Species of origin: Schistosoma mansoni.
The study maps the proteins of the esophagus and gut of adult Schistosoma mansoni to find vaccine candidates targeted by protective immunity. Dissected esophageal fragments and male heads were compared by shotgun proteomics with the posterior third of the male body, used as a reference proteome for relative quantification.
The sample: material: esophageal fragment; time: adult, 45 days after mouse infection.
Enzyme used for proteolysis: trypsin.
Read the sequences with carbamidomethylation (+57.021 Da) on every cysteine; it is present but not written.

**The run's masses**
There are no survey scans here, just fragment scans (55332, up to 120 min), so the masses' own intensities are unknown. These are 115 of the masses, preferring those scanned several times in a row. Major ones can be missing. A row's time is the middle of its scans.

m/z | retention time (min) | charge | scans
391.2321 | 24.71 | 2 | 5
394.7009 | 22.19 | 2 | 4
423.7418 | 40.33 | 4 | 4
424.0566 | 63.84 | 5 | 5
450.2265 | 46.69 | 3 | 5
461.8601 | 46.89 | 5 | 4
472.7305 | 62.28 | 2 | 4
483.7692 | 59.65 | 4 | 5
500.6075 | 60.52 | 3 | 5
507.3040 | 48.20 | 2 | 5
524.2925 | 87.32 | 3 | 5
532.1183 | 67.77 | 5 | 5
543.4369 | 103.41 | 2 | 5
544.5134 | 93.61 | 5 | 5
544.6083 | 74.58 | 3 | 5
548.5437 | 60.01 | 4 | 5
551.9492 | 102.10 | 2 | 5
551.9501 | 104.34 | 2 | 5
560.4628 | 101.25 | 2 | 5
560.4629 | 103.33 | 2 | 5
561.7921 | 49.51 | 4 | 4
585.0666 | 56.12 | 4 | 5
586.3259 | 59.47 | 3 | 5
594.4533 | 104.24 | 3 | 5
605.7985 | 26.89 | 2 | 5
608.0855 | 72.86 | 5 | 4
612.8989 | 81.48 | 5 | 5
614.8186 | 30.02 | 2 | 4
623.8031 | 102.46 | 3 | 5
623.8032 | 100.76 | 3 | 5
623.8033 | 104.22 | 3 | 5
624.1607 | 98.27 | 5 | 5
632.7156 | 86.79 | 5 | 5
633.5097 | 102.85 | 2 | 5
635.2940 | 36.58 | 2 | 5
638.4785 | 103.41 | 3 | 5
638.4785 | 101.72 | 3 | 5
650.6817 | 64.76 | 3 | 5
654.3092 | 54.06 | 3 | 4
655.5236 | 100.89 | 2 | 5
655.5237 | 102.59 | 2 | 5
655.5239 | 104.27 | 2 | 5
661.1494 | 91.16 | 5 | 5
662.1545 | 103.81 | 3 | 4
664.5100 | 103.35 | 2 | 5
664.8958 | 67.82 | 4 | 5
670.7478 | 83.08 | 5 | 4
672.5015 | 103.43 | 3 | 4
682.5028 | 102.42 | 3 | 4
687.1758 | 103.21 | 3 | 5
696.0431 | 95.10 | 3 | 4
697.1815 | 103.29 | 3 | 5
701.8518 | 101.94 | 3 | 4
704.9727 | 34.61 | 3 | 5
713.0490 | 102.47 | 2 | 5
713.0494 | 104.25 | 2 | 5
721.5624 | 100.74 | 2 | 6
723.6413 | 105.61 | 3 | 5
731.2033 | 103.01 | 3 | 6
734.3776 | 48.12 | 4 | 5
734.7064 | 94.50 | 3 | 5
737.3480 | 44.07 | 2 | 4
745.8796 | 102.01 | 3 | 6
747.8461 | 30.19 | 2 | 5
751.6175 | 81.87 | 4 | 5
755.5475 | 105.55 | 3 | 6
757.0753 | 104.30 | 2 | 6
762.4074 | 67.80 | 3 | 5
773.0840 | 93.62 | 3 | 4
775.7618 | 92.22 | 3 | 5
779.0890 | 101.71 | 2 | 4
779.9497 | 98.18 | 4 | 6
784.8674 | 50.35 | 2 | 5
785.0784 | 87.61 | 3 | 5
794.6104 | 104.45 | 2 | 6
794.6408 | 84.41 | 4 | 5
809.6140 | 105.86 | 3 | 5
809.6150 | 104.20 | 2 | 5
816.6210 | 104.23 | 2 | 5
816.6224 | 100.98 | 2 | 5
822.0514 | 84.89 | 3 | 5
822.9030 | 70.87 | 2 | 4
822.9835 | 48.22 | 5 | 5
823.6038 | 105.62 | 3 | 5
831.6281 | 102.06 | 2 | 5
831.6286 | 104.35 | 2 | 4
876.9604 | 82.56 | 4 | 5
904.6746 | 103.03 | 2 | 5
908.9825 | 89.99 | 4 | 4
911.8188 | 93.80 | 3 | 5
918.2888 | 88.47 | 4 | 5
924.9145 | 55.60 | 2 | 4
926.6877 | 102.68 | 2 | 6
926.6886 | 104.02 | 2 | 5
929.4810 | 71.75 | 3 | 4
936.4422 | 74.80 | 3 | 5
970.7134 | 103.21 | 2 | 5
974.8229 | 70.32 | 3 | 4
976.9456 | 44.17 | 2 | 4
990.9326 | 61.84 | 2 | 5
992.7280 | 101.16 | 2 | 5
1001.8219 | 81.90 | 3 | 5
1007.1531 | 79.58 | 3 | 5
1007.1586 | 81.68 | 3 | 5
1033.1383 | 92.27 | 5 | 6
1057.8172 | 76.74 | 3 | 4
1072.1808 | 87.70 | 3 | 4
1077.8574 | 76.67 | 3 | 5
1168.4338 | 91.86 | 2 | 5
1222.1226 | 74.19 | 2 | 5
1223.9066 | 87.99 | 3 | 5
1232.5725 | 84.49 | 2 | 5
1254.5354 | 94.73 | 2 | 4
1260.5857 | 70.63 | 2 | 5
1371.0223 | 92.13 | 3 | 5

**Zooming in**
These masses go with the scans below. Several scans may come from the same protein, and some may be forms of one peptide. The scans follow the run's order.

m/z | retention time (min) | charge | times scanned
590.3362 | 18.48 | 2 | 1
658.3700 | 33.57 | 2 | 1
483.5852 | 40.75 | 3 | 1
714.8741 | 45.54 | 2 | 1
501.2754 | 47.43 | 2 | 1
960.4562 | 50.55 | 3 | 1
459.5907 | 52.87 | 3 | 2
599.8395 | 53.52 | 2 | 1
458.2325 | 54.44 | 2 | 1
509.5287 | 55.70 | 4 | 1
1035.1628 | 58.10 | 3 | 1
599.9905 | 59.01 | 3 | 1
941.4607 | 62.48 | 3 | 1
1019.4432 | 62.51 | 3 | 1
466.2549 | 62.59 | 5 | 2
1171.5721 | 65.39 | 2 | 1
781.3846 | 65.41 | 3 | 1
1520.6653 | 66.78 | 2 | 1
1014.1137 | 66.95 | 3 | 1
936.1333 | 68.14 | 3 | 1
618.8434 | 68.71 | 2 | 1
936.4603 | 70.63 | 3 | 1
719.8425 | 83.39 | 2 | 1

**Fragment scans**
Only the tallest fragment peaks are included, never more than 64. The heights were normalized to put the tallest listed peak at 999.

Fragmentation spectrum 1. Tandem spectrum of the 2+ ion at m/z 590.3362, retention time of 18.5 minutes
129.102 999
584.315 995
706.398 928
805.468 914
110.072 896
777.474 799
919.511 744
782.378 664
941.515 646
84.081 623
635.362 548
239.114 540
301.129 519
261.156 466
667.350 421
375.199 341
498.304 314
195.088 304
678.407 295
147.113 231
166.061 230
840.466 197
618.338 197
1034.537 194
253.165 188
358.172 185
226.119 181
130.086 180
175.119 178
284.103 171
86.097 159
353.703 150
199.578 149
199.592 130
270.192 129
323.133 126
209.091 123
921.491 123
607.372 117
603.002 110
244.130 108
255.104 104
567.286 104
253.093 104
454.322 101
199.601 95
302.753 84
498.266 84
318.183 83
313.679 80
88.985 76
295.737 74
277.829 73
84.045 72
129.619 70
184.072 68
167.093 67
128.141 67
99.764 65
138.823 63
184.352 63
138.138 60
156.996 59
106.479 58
Peak identities: imm. E-H2O (84.045); imm. K-NH3 (84.081); imm. L/I (86.097); imm. H (110.072); y1-H2O+ (129.102); y1-NH3+ (130.086); y1+ (147.113); y2-NH3+ (244.130); b2-NH3+ (253.165); y2+ (261.156); b2+ (270.192); b5++ (318.183); b6++ (353.703); y3-NH3+ (358.172); y3+ (375.199); b4+ (498.304); b5-NH3+ (618.338); b5+ (635.362); a6+ (678.407); b6+ (706.398); a7+ (777.474); b7+ (805.468); b8+ (919.511)
Likeliest peptide: LRVEHAVNNK [0.99]

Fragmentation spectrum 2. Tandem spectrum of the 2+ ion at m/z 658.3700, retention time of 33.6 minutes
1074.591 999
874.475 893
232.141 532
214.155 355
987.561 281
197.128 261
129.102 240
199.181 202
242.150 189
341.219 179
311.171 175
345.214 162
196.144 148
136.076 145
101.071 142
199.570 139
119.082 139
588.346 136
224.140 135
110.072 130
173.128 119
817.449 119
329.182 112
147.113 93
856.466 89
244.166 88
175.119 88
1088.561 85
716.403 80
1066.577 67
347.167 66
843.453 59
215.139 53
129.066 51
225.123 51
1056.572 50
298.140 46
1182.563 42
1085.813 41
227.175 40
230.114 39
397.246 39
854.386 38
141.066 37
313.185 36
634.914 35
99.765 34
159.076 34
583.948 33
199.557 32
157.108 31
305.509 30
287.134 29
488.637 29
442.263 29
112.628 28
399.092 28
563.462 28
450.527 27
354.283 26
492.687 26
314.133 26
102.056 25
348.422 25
Peak identities: a1+ (101.071); internal GT-H2O (141.066); y1-H2O+ (157.108); internal GT (159.076); y1+ (175.119); a2+ (214.155); b2-H2O+ (224.140); b2-NH3+ (225.123); internal TQ (230.114); y2+ (232.141); b2+ (242.150); internal GTQ (287.134); b3-H2O+ (311.171); b3+ (329.182); y3+ (347.167); b4+ (442.263); y5+ (588.346); y6+ (716.403); y7+ (817.449); y8-H2O+ (856.466); y8+ (874.475); y9+ (987.561); y10-H2O+ (1056.572); y10+ (1074.591)
Likeliest peptide: QLSIGTQLKDGR [0.99]

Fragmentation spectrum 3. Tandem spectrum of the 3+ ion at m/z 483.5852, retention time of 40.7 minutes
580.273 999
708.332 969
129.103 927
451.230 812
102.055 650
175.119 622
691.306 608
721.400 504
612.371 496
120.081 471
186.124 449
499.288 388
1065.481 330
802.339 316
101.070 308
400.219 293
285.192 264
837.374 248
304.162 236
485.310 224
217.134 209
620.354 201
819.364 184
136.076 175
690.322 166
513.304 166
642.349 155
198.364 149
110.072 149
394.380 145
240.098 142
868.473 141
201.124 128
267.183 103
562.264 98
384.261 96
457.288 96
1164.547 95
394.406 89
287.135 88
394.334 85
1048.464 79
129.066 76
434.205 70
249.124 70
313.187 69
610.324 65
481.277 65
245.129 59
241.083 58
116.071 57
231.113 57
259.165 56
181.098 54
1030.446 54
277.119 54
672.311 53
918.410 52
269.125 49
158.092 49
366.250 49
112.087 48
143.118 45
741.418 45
Peak identities: imm. Q (101.070); imm. E (102.055); imm. R-NH3 (112.087); imm. F (120.081); a2+ (129.103); y1-NH3+ (158.092); y1+ (175.119); internal GK (186.124); internal EF-CO (249.124); b3-H2O+ (267.183); internal EF (277.119); b3+ (285.192); y2-NH3+ (287.135); y2+ (304.162); b4-H2O+ (366.250); b4+ (384.261); internal GKVD (400.219); y3-NH3+ (434.205); y3+ (451.230); b5-H2O+ (481.277); b5+ (499.288); y4-H2O+ (562.264); y4+ (580.273); b6+ (612.371); y5-H2O+ (690.322); y5-NH3+ (691.306); y5+ (708.332); b7+ (741.418); y6-H2O+ (819.364); y6+ (837.374); y8-NH3+ (1048.464); y8+ (1065.481); y9+ (1164.547)
Likeliest peptide: VGKVDIEQEFER [0.99]

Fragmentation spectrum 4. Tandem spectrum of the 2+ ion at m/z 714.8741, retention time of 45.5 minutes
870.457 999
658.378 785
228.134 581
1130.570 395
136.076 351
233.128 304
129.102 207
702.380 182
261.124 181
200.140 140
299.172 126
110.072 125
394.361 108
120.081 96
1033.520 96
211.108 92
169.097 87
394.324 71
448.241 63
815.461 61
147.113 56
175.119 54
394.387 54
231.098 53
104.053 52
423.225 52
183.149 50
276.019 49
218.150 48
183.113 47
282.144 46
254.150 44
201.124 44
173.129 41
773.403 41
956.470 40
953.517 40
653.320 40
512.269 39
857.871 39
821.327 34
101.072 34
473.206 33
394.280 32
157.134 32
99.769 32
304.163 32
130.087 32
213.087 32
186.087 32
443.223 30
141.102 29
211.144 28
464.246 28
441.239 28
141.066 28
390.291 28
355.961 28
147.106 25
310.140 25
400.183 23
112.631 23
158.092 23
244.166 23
Peak identities: y1-H2O+ (129.102); y1-NH3+ (130.087); imm. Y (136.076); internal AP-CO (141.102); y1+ (147.113); internal NA-CO (158.092); internal AP (169.097); internal PI-CO (183.149); internal NA (186.087); a2+ (200.140); y2-NH3+ (201.124); b2-NH3+ (211.108); internal PI (211.144); internal PD (213.087); y2+ (218.150); b2+ (228.134); internal TE (231.098); internal PY-CO (233.128); internal PY (261.124); b3-NH3+ (282.144); b3+ (299.172); internal PDP (310.140); internal PDPI (423.225); y4+ (448.241); internal PYPD (473.206); internal PITEA (512.269); y6+ (658.378); y7+ (773.403); y8+ (870.457); y9+ (1033.520); y10+ (1130.570)
Likeliest peptide: INAPYPDPITEAK [0.99]

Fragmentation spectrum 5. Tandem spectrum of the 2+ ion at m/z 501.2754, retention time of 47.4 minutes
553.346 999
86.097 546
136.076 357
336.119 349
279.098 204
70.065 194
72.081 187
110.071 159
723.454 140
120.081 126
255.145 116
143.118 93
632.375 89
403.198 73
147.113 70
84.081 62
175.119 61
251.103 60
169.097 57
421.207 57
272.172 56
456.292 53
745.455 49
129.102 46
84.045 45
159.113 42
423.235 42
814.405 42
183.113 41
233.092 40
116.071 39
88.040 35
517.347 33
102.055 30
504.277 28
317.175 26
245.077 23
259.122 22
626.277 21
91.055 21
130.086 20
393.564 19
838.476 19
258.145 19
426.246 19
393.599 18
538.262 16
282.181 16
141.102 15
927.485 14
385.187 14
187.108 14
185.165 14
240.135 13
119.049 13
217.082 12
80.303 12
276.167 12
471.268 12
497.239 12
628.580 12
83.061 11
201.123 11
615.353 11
Peak identities: imm. P (70.065); imm. L/I (86.097); imm. D (88.040); imm. Y (136.076); internal PA-CO (141.102); internal PA (169.097); y1+ (175.119); a2+ (251.103); y2-NH3+ (255.145); y2+ (272.172); b2+ (279.098); internal IPA (282.181); b3+ (336.119); y4+ (456.292); y5+ (553.346); y7+ (723.454); y8+ (838.476)
Likeliest peptide: YDGIPALPR [0.99]

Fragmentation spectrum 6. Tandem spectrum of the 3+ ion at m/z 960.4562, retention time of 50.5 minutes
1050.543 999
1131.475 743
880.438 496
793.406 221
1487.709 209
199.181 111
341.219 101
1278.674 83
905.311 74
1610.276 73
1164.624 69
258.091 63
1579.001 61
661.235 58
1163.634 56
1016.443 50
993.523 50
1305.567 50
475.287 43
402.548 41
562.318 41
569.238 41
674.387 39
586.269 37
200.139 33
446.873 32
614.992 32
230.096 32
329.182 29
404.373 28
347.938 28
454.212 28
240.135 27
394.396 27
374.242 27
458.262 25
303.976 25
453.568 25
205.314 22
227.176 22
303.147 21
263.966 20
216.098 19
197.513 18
Peak identities: a2+ (199.181); internal TN (216.098); b2+ (227.176); internal PC-CO (230.096); internal PC (258.091); internal LTN (329.182); y3+ (374.242); y4-NH3+ (458.262); y4+ (475.287); y5+ (562.318); b5+ (586.269); y8+ (793.406); y9+ (880.438); y10+ (993.523); b8+ (1016.443); y11+ (1050.543); b9+ (1131.475); y12+ (1163.634)
Likeliest peptide: LLEDDRCNDPCLTNIGISGSSSTNLK [0.90]

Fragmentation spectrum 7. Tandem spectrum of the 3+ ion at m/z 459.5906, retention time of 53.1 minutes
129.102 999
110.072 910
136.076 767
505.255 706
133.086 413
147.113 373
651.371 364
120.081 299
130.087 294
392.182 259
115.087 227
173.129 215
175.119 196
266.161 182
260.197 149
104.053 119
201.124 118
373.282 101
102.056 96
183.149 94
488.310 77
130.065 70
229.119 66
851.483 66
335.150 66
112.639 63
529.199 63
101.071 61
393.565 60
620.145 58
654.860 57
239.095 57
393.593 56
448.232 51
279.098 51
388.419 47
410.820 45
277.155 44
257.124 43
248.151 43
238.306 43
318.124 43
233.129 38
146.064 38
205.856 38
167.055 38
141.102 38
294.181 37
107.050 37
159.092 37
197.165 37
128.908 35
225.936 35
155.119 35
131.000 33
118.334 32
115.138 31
Peak identities: imm. H (110.072); y1-H2O+ (129.102); y1-NH3+ (130.087); imm. Y (136.076); y1+ (147.113); b2-H2O+ (248.151); y2+ (260.197); b2+ (266.161); y3+ (373.282); internal LYD (392.182); y4+ (488.310); y5+ (651.371); y7+ (851.483)
Likeliest peptide: HKPYSLYDLLK [0.99]

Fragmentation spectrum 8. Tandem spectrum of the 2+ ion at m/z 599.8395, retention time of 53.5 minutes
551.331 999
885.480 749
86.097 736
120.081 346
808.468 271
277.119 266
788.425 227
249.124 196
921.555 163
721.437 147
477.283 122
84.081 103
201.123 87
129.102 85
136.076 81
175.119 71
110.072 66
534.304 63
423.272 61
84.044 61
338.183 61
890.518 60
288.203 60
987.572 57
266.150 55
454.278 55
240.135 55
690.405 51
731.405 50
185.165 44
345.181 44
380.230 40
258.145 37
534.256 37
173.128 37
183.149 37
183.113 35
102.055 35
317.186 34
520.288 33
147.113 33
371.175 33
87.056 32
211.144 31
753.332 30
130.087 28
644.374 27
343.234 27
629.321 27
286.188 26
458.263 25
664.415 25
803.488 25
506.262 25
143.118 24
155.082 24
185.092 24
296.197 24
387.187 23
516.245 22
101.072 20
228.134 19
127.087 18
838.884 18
Peak identities: imm. E-H2O (84.044); imm. L/I (86.097); imm. N (87.056); imm. E (102.055); a2+ (173.128); y1+ (175.119); b2-H2O+ (183.113); b2+ (201.123); y2+ (288.203); b3-H2O+ (296.197); y5+ (644.374); y6+ (731.405); y7+ (788.425); y8+ (885.480)
Likeliest peptide: LSLPGSNLEIR [0.90]
Another precursor seems to contribute: VLPSITTEVLK, charge 2, m/z 600.37; its peaks: y1+ (147.113); y6+ (690.405); y7+ (803.488); y8+ (890.518); y9+ (987.572)

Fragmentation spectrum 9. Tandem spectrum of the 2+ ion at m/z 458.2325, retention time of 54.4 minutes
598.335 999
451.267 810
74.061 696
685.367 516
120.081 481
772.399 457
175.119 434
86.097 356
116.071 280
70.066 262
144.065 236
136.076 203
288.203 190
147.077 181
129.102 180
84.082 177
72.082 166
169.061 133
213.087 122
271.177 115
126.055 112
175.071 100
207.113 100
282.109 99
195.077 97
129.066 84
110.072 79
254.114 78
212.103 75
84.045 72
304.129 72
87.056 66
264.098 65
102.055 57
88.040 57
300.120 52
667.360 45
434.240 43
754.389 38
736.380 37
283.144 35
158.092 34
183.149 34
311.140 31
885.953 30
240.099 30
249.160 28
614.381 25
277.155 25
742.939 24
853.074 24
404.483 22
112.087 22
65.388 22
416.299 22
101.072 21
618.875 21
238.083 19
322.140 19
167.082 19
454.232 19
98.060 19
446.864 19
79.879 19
Peak identities: imm. T (74.061); imm. L/I (86.097); imm. R-NH3 (112.087); a1+ (116.071); imm. F (120.081); imm. Y (136.076); b1+ (144.065); internal SS-CO (147.077); y1-NH3+ (158.092); internal SS (175.071); y1+ (175.119); b2-H2O+ (213.087); internal YL-CO (249.160); y2-NH3+ (271.177); internal YL (277.155); internal FY-CO (283.144); y2+ (288.203); b3-H2O+ (300.120); internal SSF-H2O (304.129); internal FY (311.140); internal SSF (322.140); y3-NH3+ (434.240); y3+ (451.267); y4+ (598.335); y5-H2O+ (667.360); y5+ (685.367); y6-H2O+ (754.389); y6+ (772.399)
Likeliest peptide: [Acetyl]-TSSFYLR [0.99]

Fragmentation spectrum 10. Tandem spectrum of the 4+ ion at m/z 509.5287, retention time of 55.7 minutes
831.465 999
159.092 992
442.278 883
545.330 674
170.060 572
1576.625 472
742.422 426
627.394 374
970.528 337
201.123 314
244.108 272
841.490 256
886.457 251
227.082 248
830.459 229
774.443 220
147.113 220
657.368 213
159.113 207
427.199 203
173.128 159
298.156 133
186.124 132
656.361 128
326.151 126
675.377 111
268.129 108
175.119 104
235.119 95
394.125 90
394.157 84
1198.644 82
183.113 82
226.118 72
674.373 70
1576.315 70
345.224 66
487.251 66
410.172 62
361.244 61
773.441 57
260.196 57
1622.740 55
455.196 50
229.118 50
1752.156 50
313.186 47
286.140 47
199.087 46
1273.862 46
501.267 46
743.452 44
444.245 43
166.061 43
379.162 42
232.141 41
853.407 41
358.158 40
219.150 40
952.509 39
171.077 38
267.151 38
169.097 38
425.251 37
Peak identities: a2+ (173.128); y1+ (175.119); b2-H2O+ (183.113); b2+ (201.123); y2+ (232.141); y3+ (345.224); internal DIE (358.158); internal FFD (410.172); y4-NH3+ (425.251); y4+ (442.278); b4+ (444.245); y6+ (627.394); y7+ (742.422); y8+ (841.490); y9+ (970.528); y11+ (1198.644)
Likeliest peptide: VTDKVFFDIEVDGKPLGR [0.99]

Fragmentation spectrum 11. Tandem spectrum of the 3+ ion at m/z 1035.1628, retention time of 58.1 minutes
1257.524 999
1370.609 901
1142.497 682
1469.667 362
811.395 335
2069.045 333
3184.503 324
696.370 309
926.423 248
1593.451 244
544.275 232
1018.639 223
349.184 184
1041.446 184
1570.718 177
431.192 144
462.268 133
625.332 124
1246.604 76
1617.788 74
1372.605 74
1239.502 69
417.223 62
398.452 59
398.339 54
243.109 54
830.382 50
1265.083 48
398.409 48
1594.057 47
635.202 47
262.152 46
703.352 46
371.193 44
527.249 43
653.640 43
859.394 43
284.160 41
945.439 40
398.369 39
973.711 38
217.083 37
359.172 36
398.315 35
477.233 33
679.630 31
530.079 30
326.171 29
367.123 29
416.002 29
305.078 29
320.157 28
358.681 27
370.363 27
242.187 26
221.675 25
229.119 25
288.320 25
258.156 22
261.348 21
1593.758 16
Peak identities: internal SE (217.083); internal LD (229.119); internal IK (242.187); internal NQ (243.109); y2+ (262.152); y3+ (349.184); internal PFN (359.172); b4+ (431.192); y4+ (462.268); b5-NH3+ (527.249); b5+ (544.275); y5+ (625.332); y6+ (696.370); y7+ (811.395); y8+ (926.423); y9+ (1041.446); y10+ (1142.497); b11+ (1246.604); y11+ (1257.524); y12+ (1370.609); y13+ (1469.667); y14+ (1570.718); b15-NH3+ (1617.788)
Likeliest peptide: TSNQIKPFNSESSLTVLDTDDDAYLSSR [0.99]

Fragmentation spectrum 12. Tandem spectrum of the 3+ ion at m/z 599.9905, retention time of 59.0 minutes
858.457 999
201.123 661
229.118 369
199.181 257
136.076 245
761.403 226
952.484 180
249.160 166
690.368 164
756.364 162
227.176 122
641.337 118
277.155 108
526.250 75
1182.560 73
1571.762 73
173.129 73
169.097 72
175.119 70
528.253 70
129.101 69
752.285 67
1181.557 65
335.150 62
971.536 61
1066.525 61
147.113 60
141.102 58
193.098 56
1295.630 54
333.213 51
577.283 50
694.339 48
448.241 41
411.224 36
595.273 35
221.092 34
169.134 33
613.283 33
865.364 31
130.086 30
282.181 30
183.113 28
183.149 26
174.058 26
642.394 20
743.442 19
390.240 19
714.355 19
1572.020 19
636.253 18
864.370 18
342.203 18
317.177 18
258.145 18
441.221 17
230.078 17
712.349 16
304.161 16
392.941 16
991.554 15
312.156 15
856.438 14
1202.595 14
Peak identities: imm. Y (136.076); y1+ (175.119); a2+ (199.181); b2+ (227.176); y2+ (304.161); internal PVD (312.156); internal LID (342.203); b3+ (390.240); y3+ (441.221); y4+ (528.253); y5+ (641.337); y6+ (756.364); y8+ (952.484); y9+ (1066.525); y10+ (1181.557); y10+ iso1 (1182.560)
Likeliest peptide: ILYLIDNPVDLSHER isolated at M+1 [0.99]

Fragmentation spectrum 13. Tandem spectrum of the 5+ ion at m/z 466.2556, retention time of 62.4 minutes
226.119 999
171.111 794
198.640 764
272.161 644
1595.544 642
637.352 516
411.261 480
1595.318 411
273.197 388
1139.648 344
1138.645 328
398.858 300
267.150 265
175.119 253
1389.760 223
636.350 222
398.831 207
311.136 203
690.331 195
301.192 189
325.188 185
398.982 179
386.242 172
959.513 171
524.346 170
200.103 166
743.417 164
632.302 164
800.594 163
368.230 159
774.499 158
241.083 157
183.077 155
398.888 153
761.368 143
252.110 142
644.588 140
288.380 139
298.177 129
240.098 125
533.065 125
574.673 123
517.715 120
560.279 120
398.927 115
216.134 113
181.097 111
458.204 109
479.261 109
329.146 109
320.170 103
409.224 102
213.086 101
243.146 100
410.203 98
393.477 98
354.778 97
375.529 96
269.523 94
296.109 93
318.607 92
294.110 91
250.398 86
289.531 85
Peak identities: no ion series assigned
Likeliest peptide: no reliable match
Part of the spectrum fits: SPLIILADADIEK, charge 3, m/z 466.60; its peaks: b3+ (298.177); b4+ (411.261); b5+ (524.346); y6+ (690.331); y7+ (761.368)

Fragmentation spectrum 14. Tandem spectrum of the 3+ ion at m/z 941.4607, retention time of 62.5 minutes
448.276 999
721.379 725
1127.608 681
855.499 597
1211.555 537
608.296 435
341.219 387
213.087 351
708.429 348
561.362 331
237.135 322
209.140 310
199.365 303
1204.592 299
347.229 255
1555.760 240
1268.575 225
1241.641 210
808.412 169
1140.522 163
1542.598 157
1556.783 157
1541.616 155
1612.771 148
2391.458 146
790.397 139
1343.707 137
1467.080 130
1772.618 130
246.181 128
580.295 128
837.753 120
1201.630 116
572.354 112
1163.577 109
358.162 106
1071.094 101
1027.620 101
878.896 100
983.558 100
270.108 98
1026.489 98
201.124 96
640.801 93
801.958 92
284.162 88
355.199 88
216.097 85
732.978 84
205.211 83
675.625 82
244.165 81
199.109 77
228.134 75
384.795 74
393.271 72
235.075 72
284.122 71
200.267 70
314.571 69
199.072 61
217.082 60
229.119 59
Peak identities: internal DT-H2O (199.072); internal LS (201.124); a2+ (209.140); internal PD (213.087); internal TN (216.097); internal DT (217.082); internal VGA (228.134); internal SM[Oxidation] (235.075); b2+ (237.135); y2+ (246.181); internal GPD (270.108); y3+ (347.229); y4+ (448.276); y5+ (561.362); b6+ (608.296); y6+ (708.429); b7+ (721.379); b8-H2O+ (790.397); b8+ (808.412); y7+ (855.499); y8+ (983.558); b10+ (1026.489); y10+ (1127.608); b11+ (1140.522); b13-CH4SO+ (1204.592); b12+ (1211.555); y11+ (1241.641); b13+ (1268.575)
Likeliest peptide: HVGAGWLSM[Oxidation]ANAGPDTNGSQFFITTVK [0.99]

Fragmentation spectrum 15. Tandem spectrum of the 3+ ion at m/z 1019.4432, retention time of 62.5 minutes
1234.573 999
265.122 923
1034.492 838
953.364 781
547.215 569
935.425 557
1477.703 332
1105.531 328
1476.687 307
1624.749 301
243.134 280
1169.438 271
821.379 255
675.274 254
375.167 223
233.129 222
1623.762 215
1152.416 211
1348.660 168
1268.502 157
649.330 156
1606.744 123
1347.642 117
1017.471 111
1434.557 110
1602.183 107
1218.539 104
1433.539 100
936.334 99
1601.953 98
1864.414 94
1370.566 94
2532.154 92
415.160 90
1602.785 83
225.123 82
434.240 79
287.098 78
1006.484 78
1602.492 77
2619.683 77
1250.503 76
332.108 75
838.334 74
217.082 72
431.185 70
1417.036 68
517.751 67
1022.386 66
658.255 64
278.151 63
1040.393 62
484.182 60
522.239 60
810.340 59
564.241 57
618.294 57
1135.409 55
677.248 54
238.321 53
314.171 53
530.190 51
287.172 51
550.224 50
Peak identities: internal SE (217.082); internal EL-H2O (225.123); internal EL (243.134); y2+ (265.122); internal GDN (287.098); b3+ (287.172); internal AEL (314.171); internal DSE (332.108); internal PYN (375.167); internal QGDN (415.160); b4+ (434.240); b10++ (517.751); internal FPYN (522.239); internal PYNGD (547.215); b6+ (649.330); internal PYNGDQ (675.274); b8+ (821.379); b9+ (935.425); b10-NH3+ (1017.471); b10+ (1034.492); b11+ (1105.531); b12+ (1234.573); b13+ (1347.642); y12+ (1433.539); b14+ (1476.687); b14+ iso1 (1477.703); b15-NH3+ (1606.744); b15+ (1623.762)
Likeliest peptide: KASFSQGDNVAELEFPYNGDQYDSEVM[Oxidation] [0.85]

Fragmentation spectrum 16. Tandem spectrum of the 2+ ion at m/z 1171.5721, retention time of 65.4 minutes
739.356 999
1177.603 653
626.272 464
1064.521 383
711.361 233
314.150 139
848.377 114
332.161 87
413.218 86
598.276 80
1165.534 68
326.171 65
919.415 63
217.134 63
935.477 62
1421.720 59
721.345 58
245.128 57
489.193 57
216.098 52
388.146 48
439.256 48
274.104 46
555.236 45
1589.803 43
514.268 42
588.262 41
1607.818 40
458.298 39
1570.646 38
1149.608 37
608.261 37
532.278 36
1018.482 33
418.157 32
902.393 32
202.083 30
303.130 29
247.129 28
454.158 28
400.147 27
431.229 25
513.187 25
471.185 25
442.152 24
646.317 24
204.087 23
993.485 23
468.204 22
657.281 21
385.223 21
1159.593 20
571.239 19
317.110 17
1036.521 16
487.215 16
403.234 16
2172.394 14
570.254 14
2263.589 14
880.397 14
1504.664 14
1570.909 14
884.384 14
Peak identities: internal NS (202.083); internal TN (216.098); internal PF-CO (217.134); internal PF (245.128); y2+ (247.129); internal SDA (274.104); internal TNS (303.130); internal PFS-H2O (314.150); internal NSD (317.110); internal PVE (326.171); internal PFS (332.161); internal NSDA (388.146); internal TNSD (418.157); internal PFSV (431.229); internal IPVE (439.256); internal SCGH (442.152); internal CGHI (468.204); internal PFSVT (532.278); a6+ (598.276); b6-H2O+ (608.261); b6+ (626.272); internal PFSVTN (646.317); b13++ (711.361); b7-H2O+ (721.345); b7+ (739.356); b9+ (935.477); a10+ (1036.521); b10+ (1064.521); a11+ (1149.608); b11-H2O+ (1159.593); y11+ (1165.534); b11+ (1177.603); b13+ (1421.720); b15-H2O+ (1589.803); b15+ (1607.818)
Likeliest peptide: IASCGHIPVEIPFSVTNSDAVE [0.90]

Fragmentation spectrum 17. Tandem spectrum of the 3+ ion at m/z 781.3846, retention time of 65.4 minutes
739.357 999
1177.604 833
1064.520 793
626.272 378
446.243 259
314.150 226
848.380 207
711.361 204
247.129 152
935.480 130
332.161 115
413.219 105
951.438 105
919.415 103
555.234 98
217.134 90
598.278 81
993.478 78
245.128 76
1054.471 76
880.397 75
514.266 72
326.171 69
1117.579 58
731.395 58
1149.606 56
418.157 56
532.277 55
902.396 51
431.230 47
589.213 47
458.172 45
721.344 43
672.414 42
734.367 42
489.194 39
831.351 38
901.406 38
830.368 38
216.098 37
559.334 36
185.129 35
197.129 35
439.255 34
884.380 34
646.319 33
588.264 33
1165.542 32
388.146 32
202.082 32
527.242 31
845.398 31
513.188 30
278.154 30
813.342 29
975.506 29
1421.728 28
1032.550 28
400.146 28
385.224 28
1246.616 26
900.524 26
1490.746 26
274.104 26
Same neutral mass as scan 16, at another charge and at about the same time. The peaks in common include scan 16's b7+, b9+, b10+, b11+, b13+, b13++, y2+ and y11+.
Peak identities: b2+ (185.129); internal PV (197.129); internal NS (202.082); internal TN (216.098); internal PF-CO (217.134); internal PF (245.128); y2+ (247.129); internal SDA (274.104); internal PFS-H2O (314.150); internal PVE (326.171); internal PFS (332.161); internal NSDA (388.146); internal TNSD (418.157); internal PFSV (431.230); internal IPVE (439.255); internal PFSVT (532.277); a6+ (598.278); b6+ (626.272); internal PFSVTN (646.319); b13++ (711.361); b7-H2O+ (721.344); b7+ (739.357); b9+ (935.480); b10+ (1064.520); a11+ (1149.606); y11+ (1165.542); b11+ (1177.604); b13+ (1421.728); b14-H2O+ (1490.746)
Likeliest peptide: IASCGHIPVEIPFSVTNSDAVE [0.90]

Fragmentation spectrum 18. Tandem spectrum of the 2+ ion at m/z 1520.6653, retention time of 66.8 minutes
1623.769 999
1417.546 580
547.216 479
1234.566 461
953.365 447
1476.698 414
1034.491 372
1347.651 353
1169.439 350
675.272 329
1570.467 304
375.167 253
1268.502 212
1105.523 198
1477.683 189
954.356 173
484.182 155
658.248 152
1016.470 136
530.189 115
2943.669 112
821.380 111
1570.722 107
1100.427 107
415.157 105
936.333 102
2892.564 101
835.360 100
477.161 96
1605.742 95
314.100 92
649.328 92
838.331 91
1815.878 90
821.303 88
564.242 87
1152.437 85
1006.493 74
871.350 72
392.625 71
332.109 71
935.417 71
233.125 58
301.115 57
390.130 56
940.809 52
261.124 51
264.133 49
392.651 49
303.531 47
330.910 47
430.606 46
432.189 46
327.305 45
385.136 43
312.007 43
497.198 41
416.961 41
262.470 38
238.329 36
Compared with scan 15, the neutral mass is about 15.99 Da lighter. Shared peaks include scan 15's b8+, b9+, b10+, b11+, b12+, b13+, b14+ and b15+. Shifted by that mass: that scan's y12+ to 1417.546.
Peak identities: internal PY (261.124); internal QGD (301.115); internal DSE-H2O (314.100); internal DSE (332.109); internal PYN (375.167); internal QGDN (415.157); internal PYNG (432.189); internal PYNGD (547.216); b6+ (649.328); internal PYNGDQ (675.272); b8+ (821.380); y7+ (871.350); b9+ (935.417); a10+ (1006.493); b10-H2O+ (1016.470); b10+ (1034.491); b11+ (1105.523); b12+ (1234.566); b13+ (1347.651); y12+ (1417.546); b14+ (1476.698); b15-H2O+ (1605.742); b15+ (1623.769)
Likeliest peptide: KASFSQGDNVAELEFPYNGDQYDSEVM [0.90]

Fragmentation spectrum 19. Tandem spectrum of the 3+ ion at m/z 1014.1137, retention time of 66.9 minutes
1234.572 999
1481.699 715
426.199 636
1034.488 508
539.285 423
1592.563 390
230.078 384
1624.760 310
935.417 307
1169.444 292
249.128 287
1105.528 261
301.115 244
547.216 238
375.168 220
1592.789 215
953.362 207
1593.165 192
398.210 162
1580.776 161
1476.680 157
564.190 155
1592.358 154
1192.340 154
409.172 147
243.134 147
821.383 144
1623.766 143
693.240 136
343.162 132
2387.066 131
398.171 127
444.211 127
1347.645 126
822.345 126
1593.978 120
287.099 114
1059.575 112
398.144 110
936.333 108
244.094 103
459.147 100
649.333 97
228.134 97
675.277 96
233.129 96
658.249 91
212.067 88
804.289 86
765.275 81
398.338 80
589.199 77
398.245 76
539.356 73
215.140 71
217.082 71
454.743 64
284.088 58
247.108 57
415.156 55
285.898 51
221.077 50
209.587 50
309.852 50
The same neutral mass as scan 18, at another charge and at about the same time. The peaks in common include scan 18's b8+, b9+, b10+, b11+, b12+, b13+, b14+ and b15+.
Peak identities: y2+ (249.128); internal GDN (287.099); internal QGD (301.115); internal PYN (375.168); internal QGDN (415.156); internal PYNGD (547.216); b6+ (649.333); internal PYNGDQ (675.277); b8+ (821.383); b9+ (935.417); b10+ (1034.488); b11+ (1105.528); b12+ (1234.572); b13+ (1347.645); b14+ (1476.680); b15+ (1623.766)
Likeliest peptide: KASFSQGDNVAELEFPYNGDQYDSEVM [0.90]

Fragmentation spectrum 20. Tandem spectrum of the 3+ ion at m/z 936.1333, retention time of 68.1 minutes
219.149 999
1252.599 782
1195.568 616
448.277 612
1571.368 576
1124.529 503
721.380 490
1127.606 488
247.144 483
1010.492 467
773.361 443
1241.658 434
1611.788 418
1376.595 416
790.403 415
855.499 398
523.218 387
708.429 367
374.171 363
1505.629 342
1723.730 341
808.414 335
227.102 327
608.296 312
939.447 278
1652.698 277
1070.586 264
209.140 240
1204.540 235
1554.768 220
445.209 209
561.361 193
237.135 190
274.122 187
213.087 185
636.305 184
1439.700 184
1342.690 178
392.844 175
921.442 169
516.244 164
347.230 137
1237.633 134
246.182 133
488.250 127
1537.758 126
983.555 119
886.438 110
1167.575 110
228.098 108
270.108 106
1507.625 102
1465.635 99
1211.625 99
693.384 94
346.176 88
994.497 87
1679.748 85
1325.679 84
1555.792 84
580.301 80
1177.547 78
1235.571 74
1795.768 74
Against scan 14, this peptide measures about 15.98 Da lighter. Recurring here: that scan's y3+, y4+, y5+, y6+, y7+, y8+, y10+ and y11+. Shifted by that mass: scan 14's b10+ to 1010.492, b11+ to 1124.529, b12+ to 1195.568, b13+ to 1252.599.
Peak identities: a2+ (209.140); internal PD (213.087); b2+ (237.135); y2+ (246.182); internal GPD (270.108); y3+ (347.230); y4+ (448.277); y5+ (561.361); a6+ (580.301); b6+ (608.296); a7+ (693.384); y6+ (708.429); b7+ (721.380); b8-H2O+ (790.403); b8+ (808.414); y7+ (855.499); b9-H2O+ (921.442); b9+ (939.447); y8+ (983.555); b10+ (1010.492); y9+ (1070.586); b11+ (1124.529); y10+ (1127.606); a12+ (1167.575); b12-H2O+ (1177.547); b12+ (1195.568); b13-NH3+ (1235.571); y11+ (1241.658); b13+ (1252.599); y12-NH3+ (1325.679); y12+ (1342.690); y13-H2O+ (1439.700); y14-NH3+ (1537.758); y14+ (1554.768); y15+ (1611.788); b17+ (1679.748)
Likeliest peptide: HVGAGWLSMANAGPDTNGSQFFITTVK [0.90]
Another precursor seems to contribute: FVASSFPEFAAFEGDCSALHICSEK, charge 3, m/z 936.09; its peaks: b2+ (247.144); y4+ (523.218); y5+ (636.305); y6+ (773.361); y10+ (1204.540); y12+ (1376.595); y13+ (1505.629); y14+ (1652.698)

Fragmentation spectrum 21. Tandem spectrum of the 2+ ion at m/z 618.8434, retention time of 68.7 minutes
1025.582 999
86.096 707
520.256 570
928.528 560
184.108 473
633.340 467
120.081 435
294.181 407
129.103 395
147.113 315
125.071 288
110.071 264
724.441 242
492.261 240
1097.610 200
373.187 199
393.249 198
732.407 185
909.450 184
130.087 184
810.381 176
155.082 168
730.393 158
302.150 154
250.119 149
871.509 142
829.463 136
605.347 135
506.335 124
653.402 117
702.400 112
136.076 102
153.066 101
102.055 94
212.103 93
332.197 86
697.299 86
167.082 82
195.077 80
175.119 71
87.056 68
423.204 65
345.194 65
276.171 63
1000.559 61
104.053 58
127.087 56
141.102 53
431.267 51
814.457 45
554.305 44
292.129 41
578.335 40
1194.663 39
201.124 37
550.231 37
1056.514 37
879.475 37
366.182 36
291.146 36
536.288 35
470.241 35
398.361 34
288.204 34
Peak identities: imm. L/I (86.096); a1+ (87.056); imm. F (120.081); internal PG-CO (127.087); y1-H2O+ (129.103); y1-NH3+ (130.087); y1+ (147.113); internal PG (155.082); a2+ (184.108); b2-NH3+ (195.077); b2+ (212.103); y2-H2O+ (276.171); b3-H2O+ (291.146); b3-NH3+ (292.129); y2+ (294.181); internal PGF (302.150); internal AFI (332.197); b4+ (366.182); internal PGFA (373.187); y3+ (393.249); internal GFAF (423.204); internal AFIV (431.267); internal PPGFA (470.241); y4+ (506.335); internal PGFAF (520.256); internal PGFAFI (633.340); y5+ (653.402); y6+ (724.441); y7+ (871.509); y8+ (928.528); y9+ (1025.582)
Likeliest peptide: NPPGFAFIVFK [0.99]

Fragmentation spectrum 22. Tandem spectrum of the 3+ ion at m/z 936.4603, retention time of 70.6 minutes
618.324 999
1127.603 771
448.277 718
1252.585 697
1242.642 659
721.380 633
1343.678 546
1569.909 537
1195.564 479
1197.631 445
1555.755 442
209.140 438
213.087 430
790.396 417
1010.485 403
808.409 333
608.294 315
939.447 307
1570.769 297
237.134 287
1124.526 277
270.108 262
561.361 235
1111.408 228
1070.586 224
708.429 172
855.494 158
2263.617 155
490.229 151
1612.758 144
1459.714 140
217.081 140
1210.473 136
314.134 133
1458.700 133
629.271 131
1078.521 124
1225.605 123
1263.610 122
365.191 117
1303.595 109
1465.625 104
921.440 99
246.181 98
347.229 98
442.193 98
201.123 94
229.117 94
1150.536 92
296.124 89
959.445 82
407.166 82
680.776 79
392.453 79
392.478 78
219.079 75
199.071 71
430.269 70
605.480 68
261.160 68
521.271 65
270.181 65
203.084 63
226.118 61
Relative to scan 20, the neutral mass is about 0.98 Da heavier. Recurring here: scan 20's y2+, y3+, y4+, y5+, y6+, y7+, y9+ and y10+. Shifted by that mass: scan 20's y11+ to 1242.642, y12+ to 1343.678, y14+ to 1555.755, y15+ to 1612.758.
Peak identities: internal DT-H2O (199.071); internal LS (201.123); internal MA (203.084); a2+ (209.140); internal PD (213.087); internal DT (217.081); internal SM (219.079); internal AGP (226.118); b2+ (237.134); y2+ (246.181); internal FI (261.160); internal GPD (270.108); internal PDT-H2O (296.124); internal PDT (314.134); y3+ (347.229); b4+ (365.191); y4-H2O+ (430.269); y4+ (448.277); y5+ (561.361); b6+ (608.294); y6+ (708.429); b7+ (721.380); b8-H2O+ (790.396); b8+ (808.409); y7+ (855.494); b9-H2O+ (921.440); b9+ (939.447); b10+ (1010.485); y9+ (1070.586); b11+ (1124.526); y10+ (1127.603); b12+ (1195.564); y11-NH3+ (1225.605); y11+ (1242.642); b13+ (1252.585); y12+ (1343.678); y13+ (1458.700); y13+ iso1 (1459.714); y14+ (1555.755); y15+ (1612.758)
Likeliest peptide: HVGAGWLSMANAGPDTN[Deamidated]GSQFFITTVK [0.90]

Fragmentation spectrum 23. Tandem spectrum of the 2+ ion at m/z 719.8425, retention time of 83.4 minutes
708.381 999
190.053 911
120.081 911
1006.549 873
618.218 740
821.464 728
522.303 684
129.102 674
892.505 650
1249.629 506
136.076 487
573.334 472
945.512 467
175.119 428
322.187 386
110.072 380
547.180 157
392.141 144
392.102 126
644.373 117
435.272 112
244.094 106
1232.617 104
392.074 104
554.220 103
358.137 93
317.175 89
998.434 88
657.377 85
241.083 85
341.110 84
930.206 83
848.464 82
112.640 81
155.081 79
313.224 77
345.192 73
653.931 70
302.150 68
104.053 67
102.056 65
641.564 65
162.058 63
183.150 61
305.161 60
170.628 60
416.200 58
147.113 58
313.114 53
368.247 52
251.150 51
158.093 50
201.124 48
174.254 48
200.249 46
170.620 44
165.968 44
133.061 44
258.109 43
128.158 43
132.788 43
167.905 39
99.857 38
Peak identities: imm. M (104.053); imm. F (120.081); y1-NH3+ (158.093); a1+ (162.058); y1+ (175.119); b1+ (190.053); internal SI (201.124); b2-CH4SO+ (241.083); internal DQ (244.094); y2-NH3+ (305.161); y2+ (322.187); internal DQN (358.137); y3+ (435.272); y4+ (522.303); b4+ (547.180); b5-CH4SO+ (554.220); b5+ (618.218); y5+ (708.381); y6+ (821.464); y7+ (892.505); y8+ (1006.549); y10-NH3+ (1232.617); y10+ (1249.629)
Likeliest peptide: [Acetyl]-M[Oxidation]DQNALWSIFR [0.99]
Another precursor seems to contribute: KLAVNMVPFPRLHFFMPGFAPLTSR, charge 4, m/z 719.14; its peaks: b3+ (313.224); y5+ (573.334); y6+ (644.373); b6+ (657.377); y8+ (848.464); y9+ (945.512)

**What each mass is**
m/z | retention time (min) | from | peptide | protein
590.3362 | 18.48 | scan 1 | LRVEHAVNNK | Putative arginine/serine-rich splicing factor (G4VRU2)
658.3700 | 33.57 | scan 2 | QLSIGTQLKDGR | CYP
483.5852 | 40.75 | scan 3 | VGKVDIEQEFER | Putative arginine/serine-rich splicing factor (G4VRU2)
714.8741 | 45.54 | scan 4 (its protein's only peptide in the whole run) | INAPYPDPITEAK | Rap-GAP domain-containing protein (A0A3Q0KMD7) (rests on one peptide)
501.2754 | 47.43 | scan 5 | YDGIPALPR | Uncharacterized protein (G4V9X3)
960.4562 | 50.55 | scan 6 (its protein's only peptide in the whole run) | LLEDDRCNDPCLTNIGISGSSSTNLK | NEDD8-activating enzyme E1 regulatory subunit (G4VLR7) (rests on one peptide)
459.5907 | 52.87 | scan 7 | HKPYSLYDLLK | Uncharacterized protein (G4V9X3)
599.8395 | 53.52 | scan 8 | LSLPGSNLEIR | BRO1 domain-containing protein (A0A5K4F9T2)
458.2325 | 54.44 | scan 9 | [Acetyl]-TSSFYLR | Mago nashi protein homolog (C4QPK6)
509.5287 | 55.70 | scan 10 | VTDKVFFDIEVDGKPLGR | a variant or close relative of CYP
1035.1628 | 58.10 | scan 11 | TSNQIKPFNSESSLTVLDTDDDAYLSSR | BRO1 domain-containing protein (A0A5K4F9T2)
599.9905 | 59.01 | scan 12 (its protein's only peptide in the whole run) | ILYLIDNPVDLSHER isolated at M+1 | Rap-GAP domain-containing protein (A0A3Q0KMD7) (rests on one peptide)
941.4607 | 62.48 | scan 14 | HVGAGWLSM[Oxidation]ANAGPDTNGSQFFITTVK | CYP
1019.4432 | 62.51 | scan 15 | KASFSQGDNVAELEFPYNGDQYDSEVM[Oxidation] | Uncharacterized protein (G4VJC1)
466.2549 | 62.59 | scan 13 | unknown | -
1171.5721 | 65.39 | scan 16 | IASCGHIPVEIPFSVTNSDAVE | CYP
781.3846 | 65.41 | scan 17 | IASCGHIPVEIPFSVTNSDAVE | CYP
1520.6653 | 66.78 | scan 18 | KASFSQGDNVAELEFPYNGDQYDSEVM | Uncharacterized protein (G4VJC1)
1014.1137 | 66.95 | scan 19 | KASFSQGDNVAELEFPYNGDQYDSEVM | Uncharacterized protein (G4VJC1)
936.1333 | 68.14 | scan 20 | HVGAGWLSMANAGPDTNGSQFFITTVK | CYP
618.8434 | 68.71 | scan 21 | NPPGFAFIVFK | Putative arginine/serine-rich splicing factor (G4VRU2)
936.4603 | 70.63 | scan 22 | HVGAGWLSMANAGPDTN[Deamidated]GSQFFITTVK | CYP
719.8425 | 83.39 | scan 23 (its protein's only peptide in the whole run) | [Acetyl]-M[Oxidation]DQNALWSIFR | Programmed cell death protein, putative (G4LZ74) (rests on one peptide)

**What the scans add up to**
- Scans 1, 3 and 21: 3 peptides of Putative arginine/serine-rich splicing factor (G4VRU2). These scans cover residues 22-33, 45-55 and 77-86 of its 298 residues.
- Scans 2, 10, 14, 16, 17, 20 and 22: 4 peptides of Peptidyl-prolyl cis-trans isomerase B (CYP, Q26551) or of its close relatives.
- Scans 4 and 12: 2 peptides of Rap-GAP domain-containing protein (A0A3Q0KMD7). These scans cover residues 438-452 and 1310-1322 of its 1735 residues.
- Scans 5 and 7: 2 peptides of Uncharacterized protein (G4V9X3). These scans cover residues 72-91 of its 94 residues.
- Scans 8 and 11: 2 peptides of BRO1 domain-containing protein (A0A5K4F9T2). These scans cover residues 1140-1167 and 1498-1508 of its 1913 residues.